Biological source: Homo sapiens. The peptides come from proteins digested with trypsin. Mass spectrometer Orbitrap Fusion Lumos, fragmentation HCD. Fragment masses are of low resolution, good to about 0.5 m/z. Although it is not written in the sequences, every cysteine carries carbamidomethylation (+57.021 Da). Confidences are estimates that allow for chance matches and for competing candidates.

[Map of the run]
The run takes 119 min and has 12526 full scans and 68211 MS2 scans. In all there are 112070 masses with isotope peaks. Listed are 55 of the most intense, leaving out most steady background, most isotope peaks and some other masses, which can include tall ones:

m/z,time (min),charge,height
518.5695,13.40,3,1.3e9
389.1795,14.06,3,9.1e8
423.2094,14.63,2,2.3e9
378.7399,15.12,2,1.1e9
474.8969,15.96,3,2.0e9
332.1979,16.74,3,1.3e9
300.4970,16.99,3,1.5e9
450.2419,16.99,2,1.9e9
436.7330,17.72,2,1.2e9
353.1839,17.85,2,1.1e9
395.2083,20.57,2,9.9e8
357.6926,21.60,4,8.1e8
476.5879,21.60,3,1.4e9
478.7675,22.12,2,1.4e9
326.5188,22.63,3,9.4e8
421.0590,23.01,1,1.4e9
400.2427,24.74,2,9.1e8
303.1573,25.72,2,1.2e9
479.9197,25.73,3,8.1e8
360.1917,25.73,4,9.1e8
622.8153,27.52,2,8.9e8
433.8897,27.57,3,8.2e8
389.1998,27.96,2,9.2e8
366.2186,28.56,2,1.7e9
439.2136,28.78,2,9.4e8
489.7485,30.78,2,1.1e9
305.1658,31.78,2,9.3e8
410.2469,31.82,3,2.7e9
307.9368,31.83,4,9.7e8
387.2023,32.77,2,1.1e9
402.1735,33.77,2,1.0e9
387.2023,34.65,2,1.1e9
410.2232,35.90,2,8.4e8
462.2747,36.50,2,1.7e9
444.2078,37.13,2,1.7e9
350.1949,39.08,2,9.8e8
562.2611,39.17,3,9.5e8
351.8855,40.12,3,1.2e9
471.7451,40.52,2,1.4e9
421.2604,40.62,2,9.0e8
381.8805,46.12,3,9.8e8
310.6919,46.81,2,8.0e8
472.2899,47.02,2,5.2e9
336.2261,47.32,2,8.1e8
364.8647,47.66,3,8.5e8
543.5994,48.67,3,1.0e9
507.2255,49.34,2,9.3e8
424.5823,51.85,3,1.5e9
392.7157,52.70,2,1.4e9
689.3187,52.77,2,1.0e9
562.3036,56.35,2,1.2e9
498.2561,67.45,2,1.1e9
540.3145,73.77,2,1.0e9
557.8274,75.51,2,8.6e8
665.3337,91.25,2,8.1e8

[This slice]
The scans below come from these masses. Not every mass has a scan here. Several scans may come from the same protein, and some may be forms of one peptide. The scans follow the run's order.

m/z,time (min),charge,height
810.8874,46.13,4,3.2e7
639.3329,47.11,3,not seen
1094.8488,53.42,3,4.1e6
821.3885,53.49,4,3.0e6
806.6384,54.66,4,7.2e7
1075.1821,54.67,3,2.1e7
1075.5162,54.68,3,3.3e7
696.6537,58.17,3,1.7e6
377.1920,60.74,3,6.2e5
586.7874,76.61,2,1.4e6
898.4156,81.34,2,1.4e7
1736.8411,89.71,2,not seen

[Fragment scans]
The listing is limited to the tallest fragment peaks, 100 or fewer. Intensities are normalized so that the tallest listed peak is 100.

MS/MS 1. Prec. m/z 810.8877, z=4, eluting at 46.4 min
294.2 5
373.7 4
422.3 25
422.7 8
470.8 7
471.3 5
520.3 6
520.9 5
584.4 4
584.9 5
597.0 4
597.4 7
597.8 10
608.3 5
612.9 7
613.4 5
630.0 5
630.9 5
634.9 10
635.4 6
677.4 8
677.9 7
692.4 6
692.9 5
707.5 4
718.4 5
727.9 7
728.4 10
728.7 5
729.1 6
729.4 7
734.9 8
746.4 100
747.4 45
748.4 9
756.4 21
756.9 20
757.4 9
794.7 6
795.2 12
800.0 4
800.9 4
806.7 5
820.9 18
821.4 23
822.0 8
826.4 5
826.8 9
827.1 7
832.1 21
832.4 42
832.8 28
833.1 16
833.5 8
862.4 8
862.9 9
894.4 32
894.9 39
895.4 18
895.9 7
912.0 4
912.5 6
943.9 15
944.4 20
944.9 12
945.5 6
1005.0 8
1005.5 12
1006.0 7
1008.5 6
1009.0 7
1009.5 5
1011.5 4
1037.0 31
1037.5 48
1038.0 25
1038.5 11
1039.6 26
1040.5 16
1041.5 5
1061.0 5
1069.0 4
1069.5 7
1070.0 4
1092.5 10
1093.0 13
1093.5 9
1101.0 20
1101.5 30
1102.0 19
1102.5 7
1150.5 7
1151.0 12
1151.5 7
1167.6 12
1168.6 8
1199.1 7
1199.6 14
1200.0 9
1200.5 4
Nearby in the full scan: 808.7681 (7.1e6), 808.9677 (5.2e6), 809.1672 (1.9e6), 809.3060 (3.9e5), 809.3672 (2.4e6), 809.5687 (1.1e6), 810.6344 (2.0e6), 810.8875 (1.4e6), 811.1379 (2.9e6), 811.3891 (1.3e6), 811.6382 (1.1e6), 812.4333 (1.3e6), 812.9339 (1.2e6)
First choice: RPQYSNPPVQGEVM(+15.99)EGADNQGAGEQGRPVR via the M+1 peak - 0.80
Source protein: Y-box-binding protein 1 (YBX1, P67809), if the peptide is right
Explained peaks: {"y12++": 634.9, "y15++": 756.4, "y16++": 820.9, "y17++": 894.9, "y18++": 944.4, "y20++": 1037.0, "y21++": 1101.0, "y22++": 1151.0, "y23++": 1199.1, "y24+++": 832.4, "b6": 746.4, "b7++": 422.3, "b9": 1039.6, "b10": 1167.6, "b23++": 1200.0, "b6 M+1": 747.4, "b9 M+1": 1040.5, "b10 M+1": 1168.6}

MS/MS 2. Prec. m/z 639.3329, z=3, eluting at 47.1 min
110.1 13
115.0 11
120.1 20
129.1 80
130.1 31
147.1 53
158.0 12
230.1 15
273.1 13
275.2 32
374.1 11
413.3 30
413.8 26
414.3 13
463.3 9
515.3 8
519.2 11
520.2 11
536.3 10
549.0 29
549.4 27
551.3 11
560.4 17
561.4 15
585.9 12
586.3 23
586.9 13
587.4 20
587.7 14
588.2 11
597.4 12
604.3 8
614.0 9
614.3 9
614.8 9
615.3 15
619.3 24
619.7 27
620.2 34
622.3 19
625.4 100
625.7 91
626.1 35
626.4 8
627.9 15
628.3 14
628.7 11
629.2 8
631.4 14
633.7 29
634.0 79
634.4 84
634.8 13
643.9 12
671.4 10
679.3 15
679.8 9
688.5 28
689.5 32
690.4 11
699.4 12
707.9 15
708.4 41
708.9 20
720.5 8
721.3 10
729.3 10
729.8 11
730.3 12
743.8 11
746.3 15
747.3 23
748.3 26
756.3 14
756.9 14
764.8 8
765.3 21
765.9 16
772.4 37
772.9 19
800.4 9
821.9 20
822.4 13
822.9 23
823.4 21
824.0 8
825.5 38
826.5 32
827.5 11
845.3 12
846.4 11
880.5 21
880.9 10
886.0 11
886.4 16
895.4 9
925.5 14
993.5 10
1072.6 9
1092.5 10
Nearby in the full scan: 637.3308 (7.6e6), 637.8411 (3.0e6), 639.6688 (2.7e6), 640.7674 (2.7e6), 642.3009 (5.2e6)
First choice: (+43.01)-NDTKEDVFVHQTAIKK - 0.90
Source protein: Y-box-binding protein 1 (YBX1, P67809) (or a close relative)
Explained peaks: {"y1": 147.1, "y2": 275.2, "y5": 560.4, "y6": 688.5, "y7": 825.5, "y9++": 536.3, "y10++": 585.9, "y12++": 707.9, "y13++": 772.4, "y14++": 822.4, "b1": 158.0, "b2": 273.1, "b3": 374.1, "b5": 631.4, "b6": 746.3, "b7": 845.3, "b10++": 614.8, "b13++": 764.8, "y1-H2O": 129.1, "b12++ or b6-NH3": 729.3, "H immonium": 110.1, "F immonium": 120.1}

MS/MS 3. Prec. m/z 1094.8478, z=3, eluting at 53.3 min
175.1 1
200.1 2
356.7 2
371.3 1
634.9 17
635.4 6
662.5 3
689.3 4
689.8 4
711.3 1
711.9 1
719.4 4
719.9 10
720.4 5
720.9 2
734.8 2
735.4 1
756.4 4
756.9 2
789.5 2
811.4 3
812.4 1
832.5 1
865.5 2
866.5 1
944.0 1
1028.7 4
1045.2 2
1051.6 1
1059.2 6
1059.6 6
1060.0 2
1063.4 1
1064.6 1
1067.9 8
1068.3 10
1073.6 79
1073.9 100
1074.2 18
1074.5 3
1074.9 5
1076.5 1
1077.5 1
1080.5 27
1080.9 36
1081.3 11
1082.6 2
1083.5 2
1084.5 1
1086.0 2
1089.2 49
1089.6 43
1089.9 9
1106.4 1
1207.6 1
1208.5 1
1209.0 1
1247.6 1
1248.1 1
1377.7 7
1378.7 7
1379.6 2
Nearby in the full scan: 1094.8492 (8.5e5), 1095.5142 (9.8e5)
First choice: (+43.01)-RPQYSNPPVQGEVM(+15.99)EGADNQGAGEQGRPVR - 0.35
Source protein: Y-box-binding protein 1 (YBX1, P67809), if the peptide is right
Explained peaks: {"y6++": 356.7, "y15++": 756.4, "b1": 200.1, "precursor-H2O+++": 1089.2}

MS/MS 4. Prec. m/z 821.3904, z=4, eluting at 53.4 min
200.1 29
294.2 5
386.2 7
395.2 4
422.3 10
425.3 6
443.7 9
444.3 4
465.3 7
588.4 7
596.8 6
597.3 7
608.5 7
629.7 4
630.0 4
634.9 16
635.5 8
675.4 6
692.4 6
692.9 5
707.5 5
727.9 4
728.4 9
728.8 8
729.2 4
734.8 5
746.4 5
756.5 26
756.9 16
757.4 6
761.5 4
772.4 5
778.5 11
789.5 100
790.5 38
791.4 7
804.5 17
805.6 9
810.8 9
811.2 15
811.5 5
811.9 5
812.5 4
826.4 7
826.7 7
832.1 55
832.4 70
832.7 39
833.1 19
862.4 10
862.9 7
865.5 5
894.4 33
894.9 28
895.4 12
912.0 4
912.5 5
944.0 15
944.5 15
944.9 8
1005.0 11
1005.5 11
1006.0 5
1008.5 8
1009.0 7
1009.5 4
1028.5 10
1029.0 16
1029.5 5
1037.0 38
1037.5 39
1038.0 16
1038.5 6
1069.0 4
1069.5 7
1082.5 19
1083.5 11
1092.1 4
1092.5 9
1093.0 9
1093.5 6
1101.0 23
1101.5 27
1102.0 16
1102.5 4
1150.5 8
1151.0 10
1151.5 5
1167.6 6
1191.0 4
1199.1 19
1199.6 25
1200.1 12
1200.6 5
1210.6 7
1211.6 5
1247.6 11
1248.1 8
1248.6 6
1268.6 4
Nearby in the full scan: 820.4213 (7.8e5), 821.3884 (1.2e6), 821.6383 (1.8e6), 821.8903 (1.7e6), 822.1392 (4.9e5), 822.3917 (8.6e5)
First choice: (+43.01)-RPQYSNPPVQGEVM(+15.99)EGADNQGAGEQGRPVR - 0.75
Source protein: Y-box-binding protein 1 (YBX1, P67809), if the peptide is right
Explained peaks: {"y12": 1268.6, "y15++": 756.5, "y17++": 894.4, "y18++": 944.0, "y20++": 1037.0, "y21++": 1101.5, "y22++": 1151.0, "y23++": 1199.1, "y24++": 1247.6, "y24+++": 832.4, "b1": 200.1, "b3": 425.3, "b4": 588.4, "b5": 675.4, "b6": 789.5, "b7++": 443.7, "b9": 1082.5, "b10": 1210.6, "b6 M+1": 790.5, "b9 M+1": 1083.5, "b10 M+1": 1211.6}

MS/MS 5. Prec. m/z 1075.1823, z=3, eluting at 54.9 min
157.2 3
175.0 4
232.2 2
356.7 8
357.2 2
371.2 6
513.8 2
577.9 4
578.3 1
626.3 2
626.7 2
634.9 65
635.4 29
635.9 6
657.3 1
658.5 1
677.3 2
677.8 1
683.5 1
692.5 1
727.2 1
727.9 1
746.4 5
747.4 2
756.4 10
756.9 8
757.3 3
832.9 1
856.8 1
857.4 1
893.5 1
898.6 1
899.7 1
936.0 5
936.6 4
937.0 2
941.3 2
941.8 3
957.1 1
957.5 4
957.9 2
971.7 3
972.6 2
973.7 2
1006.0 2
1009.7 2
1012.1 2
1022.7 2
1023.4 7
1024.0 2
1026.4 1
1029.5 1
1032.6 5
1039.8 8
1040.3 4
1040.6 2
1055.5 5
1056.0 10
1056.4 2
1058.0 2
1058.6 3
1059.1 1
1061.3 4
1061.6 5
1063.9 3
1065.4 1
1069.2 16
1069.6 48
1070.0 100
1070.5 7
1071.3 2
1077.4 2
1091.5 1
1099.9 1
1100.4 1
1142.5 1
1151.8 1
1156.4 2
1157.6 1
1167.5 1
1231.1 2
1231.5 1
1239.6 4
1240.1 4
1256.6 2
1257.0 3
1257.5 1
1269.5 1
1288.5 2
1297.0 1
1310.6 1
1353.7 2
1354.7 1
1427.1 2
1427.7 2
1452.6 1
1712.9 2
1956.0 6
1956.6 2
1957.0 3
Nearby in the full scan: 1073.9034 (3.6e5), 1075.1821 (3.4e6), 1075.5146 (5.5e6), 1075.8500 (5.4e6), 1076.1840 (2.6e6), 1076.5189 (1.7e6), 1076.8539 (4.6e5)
First choice: RPQYSNPPVQGEVMEGADNQGAGEQGRPVR - 0.99
Source protein: Y-box-binding protein 1 (YBX1, P67809)
Explained peaks: {"y1": 175.0, "y3": 371.2, "y6++": 356.7, "y10++": 513.8, "y11++": 577.9, "y12++": 634.9, "y15++": 756.4, "y18++": 936.0, "y24++": 1239.6, "y29+++": 1023.4, "b6": 746.4, "b9": 1039.8, "b12": 1353.7, "b18": 1956.0, "b24++": 1257.0, "y1-H2O": 157.2, "y10-NH3": 1009.7, "precursor-H2O+++": 1069.6, "b6 M+1": 747.4, "b12 M+1": 1354.7}

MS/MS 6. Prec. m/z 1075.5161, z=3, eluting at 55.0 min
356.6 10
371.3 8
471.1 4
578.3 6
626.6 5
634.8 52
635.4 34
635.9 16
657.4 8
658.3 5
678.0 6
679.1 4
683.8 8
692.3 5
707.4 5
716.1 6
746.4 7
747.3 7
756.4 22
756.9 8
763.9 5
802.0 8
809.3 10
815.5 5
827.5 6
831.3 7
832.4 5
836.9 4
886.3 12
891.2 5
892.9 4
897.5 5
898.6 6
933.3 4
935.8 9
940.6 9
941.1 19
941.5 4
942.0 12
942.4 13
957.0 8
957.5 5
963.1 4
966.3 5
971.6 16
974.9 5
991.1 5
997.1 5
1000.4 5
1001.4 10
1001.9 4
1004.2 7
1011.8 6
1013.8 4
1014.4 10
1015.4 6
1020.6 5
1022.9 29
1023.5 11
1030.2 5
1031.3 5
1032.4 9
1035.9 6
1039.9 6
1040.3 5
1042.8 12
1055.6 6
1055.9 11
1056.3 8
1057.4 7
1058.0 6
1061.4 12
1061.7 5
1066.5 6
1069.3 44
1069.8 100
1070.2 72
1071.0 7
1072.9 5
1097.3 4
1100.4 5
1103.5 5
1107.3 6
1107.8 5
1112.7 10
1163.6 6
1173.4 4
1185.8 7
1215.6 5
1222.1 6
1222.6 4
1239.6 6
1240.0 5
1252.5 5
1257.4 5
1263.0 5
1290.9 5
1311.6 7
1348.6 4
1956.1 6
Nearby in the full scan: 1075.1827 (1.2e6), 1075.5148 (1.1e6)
First choice: RPQYSNPPVQGEVMEGADNQGAGEQGRPVR via the M+1 peak - 0.85
Source protein: Y-box-binding protein 1 (YBX1, P67809)
Explained peaks: {"y3": 371.3, "y6++": 356.6, "y8": 898.6, "y12++": 634.8, "y15++": 756.4, "y17++": 886.3, "y18++": 935.8, "y19++": 1000.4, "y24++": 1239.6, "y29+++": 1023.5, "b6": 746.4, "b8": 940.6, "b22++": 1163.6, "precursor-H2O+++": 1069.3}

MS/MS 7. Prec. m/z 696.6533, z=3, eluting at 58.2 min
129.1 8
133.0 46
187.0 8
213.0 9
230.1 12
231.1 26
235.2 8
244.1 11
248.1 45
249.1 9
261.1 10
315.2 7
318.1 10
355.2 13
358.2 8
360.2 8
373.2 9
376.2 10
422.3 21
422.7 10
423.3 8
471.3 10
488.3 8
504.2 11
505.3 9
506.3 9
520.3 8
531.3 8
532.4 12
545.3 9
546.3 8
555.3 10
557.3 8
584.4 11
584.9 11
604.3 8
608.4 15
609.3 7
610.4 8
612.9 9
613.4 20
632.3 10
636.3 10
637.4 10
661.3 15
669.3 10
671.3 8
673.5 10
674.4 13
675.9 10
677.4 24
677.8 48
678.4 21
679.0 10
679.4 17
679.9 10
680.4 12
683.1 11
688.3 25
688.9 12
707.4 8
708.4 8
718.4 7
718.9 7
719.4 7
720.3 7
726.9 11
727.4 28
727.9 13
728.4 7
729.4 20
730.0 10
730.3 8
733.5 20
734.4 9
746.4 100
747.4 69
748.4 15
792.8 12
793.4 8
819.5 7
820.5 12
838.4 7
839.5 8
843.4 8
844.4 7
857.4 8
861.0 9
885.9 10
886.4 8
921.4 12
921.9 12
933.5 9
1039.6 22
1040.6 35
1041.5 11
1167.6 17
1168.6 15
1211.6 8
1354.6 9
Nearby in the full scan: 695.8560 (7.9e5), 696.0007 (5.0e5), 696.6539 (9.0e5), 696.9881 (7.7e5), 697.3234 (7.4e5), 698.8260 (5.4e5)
First choice: RPQYSNPPVQGEVMEGADN - 0.99
Source protein: Y-box-binding protein 1 (YBX1, P67809)
Explained peaks: {"y1": 133.0, "y2": 248.1, "y4": 376.2, "y6": 636.3, "b4": 545.3, "b5": 632.3, "b6": 746.4, "b7": 843.4, "b7++": 422.3, "b9": 1039.6, "b9++": 520.3, "b10": 1167.6, "b10++": 584.4, "b11++": 612.9, "b12++": 677.4, "b13++": 727.4, "b15++": 857.4, "y2-H2O": 230.1, "y2-NH3": 231.1, "y4-H2O": 358.2, "y5-NH3": 488.3, "a1": 129.1, "y9 or b17++": 921.4, "b10 M+1": 1168.6}

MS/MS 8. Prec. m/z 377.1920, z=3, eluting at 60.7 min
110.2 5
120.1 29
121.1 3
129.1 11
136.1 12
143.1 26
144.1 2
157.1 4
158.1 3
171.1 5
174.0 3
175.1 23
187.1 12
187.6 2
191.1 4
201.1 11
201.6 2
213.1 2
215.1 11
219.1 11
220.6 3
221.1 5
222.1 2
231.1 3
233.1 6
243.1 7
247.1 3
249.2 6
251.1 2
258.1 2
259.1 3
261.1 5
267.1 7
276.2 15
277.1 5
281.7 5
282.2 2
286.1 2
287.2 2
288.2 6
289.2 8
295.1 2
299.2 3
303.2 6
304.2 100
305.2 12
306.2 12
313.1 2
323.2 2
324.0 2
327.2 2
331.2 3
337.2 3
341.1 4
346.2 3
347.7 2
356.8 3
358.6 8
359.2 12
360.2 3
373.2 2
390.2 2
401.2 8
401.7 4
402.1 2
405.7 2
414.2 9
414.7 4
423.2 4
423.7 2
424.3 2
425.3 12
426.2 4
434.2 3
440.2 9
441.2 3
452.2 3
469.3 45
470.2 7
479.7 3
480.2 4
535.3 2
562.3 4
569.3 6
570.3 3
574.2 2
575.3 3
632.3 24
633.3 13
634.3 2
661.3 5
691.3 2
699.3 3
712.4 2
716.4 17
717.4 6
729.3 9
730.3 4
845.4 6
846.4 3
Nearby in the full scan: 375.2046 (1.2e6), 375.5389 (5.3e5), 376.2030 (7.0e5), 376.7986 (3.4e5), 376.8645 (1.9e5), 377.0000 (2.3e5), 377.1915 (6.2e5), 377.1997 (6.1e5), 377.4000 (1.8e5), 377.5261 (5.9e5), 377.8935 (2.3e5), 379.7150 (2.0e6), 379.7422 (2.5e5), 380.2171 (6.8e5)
First choice: RFPPYYMR - 0.99
Source protein: Y-box-binding protein 1 (YBX1, P67809)
Explained peaks: {"y1": 175.1, "y2": 306.2, "y3": 469.3, "y4": 632.3, "y5": 729.3, "y6++": 414.2, "b2": 304.2, "b3": 401.2, "b3++": 201.1, "b5": 661.3, "a1": 129.1, "a2": 276.2, "F immonium": 120.1, "Y immonium": 136.1, "y3 M+1": 470.2, "y4 M+1": 633.3, "y5 M+1": 730.3}

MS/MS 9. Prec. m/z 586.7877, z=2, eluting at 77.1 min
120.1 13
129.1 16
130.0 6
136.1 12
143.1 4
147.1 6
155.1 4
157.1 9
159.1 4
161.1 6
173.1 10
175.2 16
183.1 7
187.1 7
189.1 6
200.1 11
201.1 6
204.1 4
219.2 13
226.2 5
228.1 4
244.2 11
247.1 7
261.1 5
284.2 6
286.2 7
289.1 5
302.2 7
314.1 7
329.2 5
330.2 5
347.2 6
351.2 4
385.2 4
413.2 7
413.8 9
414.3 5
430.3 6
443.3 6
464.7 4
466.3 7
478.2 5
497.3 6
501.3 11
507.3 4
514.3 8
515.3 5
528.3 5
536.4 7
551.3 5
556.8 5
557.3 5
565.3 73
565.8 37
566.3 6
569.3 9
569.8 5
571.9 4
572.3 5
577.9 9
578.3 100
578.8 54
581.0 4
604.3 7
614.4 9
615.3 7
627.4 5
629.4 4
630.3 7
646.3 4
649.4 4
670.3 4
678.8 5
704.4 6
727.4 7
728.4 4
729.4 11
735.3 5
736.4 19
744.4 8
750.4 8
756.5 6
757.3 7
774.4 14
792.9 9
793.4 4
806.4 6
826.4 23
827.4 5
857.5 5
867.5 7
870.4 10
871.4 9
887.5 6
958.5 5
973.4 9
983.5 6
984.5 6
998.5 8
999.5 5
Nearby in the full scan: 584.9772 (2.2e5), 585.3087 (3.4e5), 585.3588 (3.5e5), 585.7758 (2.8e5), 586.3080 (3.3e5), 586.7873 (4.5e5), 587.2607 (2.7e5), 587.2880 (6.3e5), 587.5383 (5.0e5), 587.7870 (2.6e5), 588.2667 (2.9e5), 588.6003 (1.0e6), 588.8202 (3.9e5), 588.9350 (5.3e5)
Against scan 8, the neutral mass is about 43.01 Da heavier. The peaks in common include that scan's y1, y5 and y6++. Shifted by that mass: scan 8's b2 to 347.2, b5 to 704.4.
First choice: (+43.01)-RFPPYYMR - 0.75
Source protein: Y-box-binding protein 1 (YBX1, P67809), if the peptide is right
Explained peaks: {"y1": 175.2, "y5": 729.4, "y6": 826.4, "y6++": 413.8, "y7": 973.4, "b1": 200.1, "b2": 347.2, "b5": 704.4, "b6": 867.5, "b7": 998.5, "y1-H2O": 157.1, "y2-NH3": 289.1, "b2-H2O": 329.2, "precursor-H2O++": 577.9, "F immonium": 120.1, "Y immonium": 136.1, "y6 M+1": 827.4, "b7 M+1": 999.5}

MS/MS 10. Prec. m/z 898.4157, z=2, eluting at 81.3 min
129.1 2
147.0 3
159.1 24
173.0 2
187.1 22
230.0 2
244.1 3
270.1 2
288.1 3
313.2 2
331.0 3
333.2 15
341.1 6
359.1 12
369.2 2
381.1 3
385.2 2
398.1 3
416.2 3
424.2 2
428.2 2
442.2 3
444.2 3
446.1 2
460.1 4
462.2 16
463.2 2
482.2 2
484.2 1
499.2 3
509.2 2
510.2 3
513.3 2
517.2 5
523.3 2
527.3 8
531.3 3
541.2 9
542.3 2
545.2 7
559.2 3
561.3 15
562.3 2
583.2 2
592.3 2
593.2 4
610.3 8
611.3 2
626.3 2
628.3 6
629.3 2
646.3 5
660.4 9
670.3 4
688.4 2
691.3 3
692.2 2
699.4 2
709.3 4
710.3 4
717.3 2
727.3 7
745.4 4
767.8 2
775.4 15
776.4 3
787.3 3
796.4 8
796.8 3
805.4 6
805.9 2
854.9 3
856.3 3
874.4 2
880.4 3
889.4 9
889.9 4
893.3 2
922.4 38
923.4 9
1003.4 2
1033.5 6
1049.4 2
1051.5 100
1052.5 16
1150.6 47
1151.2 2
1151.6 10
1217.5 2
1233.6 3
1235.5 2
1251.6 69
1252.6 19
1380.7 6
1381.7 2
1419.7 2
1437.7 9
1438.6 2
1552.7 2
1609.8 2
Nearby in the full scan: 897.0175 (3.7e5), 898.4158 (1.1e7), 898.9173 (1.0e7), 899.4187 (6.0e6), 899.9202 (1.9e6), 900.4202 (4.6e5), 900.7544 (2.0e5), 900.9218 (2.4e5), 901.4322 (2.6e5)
First choice: SVGDGETVEFDVVEGEK - 0.99
Source protein: Y-box-binding protein 1 (YBX1, P67809) (or a close relative)
Explained peaks: {"y1": 147.0, "y3": 333.2, "y4": 462.2, "y5": 561.3, "y6": 660.4, "y7": 775.4, "y8": 922.4, "y9": 1051.5, "y10": 1150.6, "y11": 1251.6, "y12": 1380.7, "y13": 1437.7, "y15++": 805.4, "y16++": 854.9, "b2": 187.1, "b3": 244.1, "b4": 359.1, "b5": 416.2, "b6": 545.2, "b7": 646.3, "b8": 745.4, "b9": 874.4, "b12": 1235.5, "y4-H2O": 444.2, "y9-H2O": 1033.5, "y11-H2O": 1233.6, "y13-H2O": 1419.7, "y15-H2O++": 796.4, "b4-H2O": 341.1, "b5-H2O": 398.1, "b6-H2O": 527.3, "b7-H2O": 628.3, "b8-H2O": 727.3, "b9-H2O": 856.3, "b10-H2O": 1003.4, "a2": 159.1, "precursor-H2O++": 889.4, "y4 M+1": 463.2, "y5 M+1": 562.3, "b7-H2O M+1": 629.3, "y7 M+1": 776.4, "y8 M+1": 923.4, "y9 M+1": 1052.5, "y11 M+1": 1252.6, "y12 M+1": 1381.7, "y13 M+1": 1438.6}

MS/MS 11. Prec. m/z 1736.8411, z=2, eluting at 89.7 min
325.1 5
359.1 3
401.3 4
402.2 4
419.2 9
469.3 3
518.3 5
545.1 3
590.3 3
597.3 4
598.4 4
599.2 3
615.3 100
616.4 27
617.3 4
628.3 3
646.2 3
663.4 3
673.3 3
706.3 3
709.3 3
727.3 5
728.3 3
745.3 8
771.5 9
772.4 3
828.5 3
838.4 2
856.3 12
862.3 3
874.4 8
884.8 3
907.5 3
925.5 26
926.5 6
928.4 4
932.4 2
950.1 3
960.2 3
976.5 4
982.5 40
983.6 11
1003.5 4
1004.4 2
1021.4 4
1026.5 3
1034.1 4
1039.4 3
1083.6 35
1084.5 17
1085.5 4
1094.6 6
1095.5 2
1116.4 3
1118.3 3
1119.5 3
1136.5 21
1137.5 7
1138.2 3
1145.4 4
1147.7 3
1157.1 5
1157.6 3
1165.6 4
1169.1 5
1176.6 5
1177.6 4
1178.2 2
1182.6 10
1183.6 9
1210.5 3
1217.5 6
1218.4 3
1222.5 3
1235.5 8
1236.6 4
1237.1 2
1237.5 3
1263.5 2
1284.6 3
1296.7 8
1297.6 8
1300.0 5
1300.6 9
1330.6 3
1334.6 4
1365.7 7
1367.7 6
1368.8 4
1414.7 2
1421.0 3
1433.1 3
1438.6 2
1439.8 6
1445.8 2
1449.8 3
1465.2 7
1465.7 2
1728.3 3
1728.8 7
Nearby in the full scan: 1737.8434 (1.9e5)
Compared with scan 10, this peptide measures about 1676.85 Da heavier. Recurring here: that scan's b4, b7, b8, b9 and b12.
First choice: SVGDGETVEFDVVEGEKGAEAANVTGPGGVPVQGSK - 0.99
Source protein: Y-box-binding protein 1 (YBX1, P67809)
Explained peaks: {"y4": 419.2, "y5": 518.3, "y6": 615.3, "y8": 771.5, "y9": 828.5, "y10": 925.5, "y11": 982.5, "y12": 1083.6, "y13": 1182.6, "y14": 1296.7, "y15": 1367.7, "y25++": 1169.1, "y27++": 1300.6, "b4": 359.1, "b7": 646.2, "b8": 745.3, "b9": 874.4, "b10": 1021.4, "b11": 1136.5, "b12": 1235.5, "b13": 1334.6, "y4-H2O": 401.3, "y6-H2O": 597.3, "y6-NH3": 598.4, "y10-H2O": 907.5, "y13-NH3": 1165.6, "b7-H2O": 628.3, "b8-H2O": 727.3, "b9-H2O": 856.3, "b10-H2O": 1003.5, "b12-H2O": 1217.5, "y6 M+1": 616.4, "y8 M+1": 772.4, "y10 M+1": 926.5, "y11 M+1": 983.6, "b10-H2O M+1": 1004.4, "y12 M+1": 1084.5, "b11 M+1": 1137.5, "b12-H2O M+1": 1218.4, "b12 M+1": 1236.6, "y15 M+1": 1368.8}

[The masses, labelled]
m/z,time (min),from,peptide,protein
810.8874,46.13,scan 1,RPQYSNPPVQGEVM(+15.99)EGADNQGAGEQGRPVR via the M+1 peak (uncertain),"YBX1, if the peptide is right"
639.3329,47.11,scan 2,(+43.01)-NDTKEDVFVHQTAIKK,YBX1 (or a close relative)
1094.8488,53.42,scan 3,(+43.01)-RPQYSNPPVQGEVM(+15.99)EGADNQGAGEQGRPVR (only a guess),"YBX1, if the peptide is right"
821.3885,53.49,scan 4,(+43.01)-RPQYSNPPVQGEVM(+15.99)EGADNQGAGEQGRPVR (uncertain),"YBX1, if the peptide is right"
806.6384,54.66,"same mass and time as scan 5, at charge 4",RPQYSNPPVQGEVMEGADNQGAGEQGRPVR,YBX1
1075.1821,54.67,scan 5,RPQYSNPPVQGEVMEGADNQGAGEQGRPVR,YBX1
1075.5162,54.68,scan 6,RPQYSNPPVQGEVMEGADNQGAGEQGRPVR via the M+1 peak,YBX1
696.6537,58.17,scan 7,RPQYSNPPVQGEVMEGADN,YBX1
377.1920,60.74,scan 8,RFPPYYMR,YBX1
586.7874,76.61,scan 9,(+43.01)-RFPPYYMR (uncertain),"YBX1, if the peptide is right"
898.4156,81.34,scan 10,SVGDGETVEFDVVEGEK,YBX1 (or a close relative)
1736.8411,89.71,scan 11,SVGDGETVEFDVVEGEKGAEAANVTGPGGVPVQGSK,YBX1

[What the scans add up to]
- Scans 2, 5, 6, 7, 8, 10 and 11: 6 peptides of Y-box-binding protein 1 (YBX1, P67809). These scans cover residues 78-93, 102-137, 192-199 and 205-234 of its 324 residues. 2 of the peptides could also come from a close relative. Scans 1, 3, 4 and 9 may belong here too.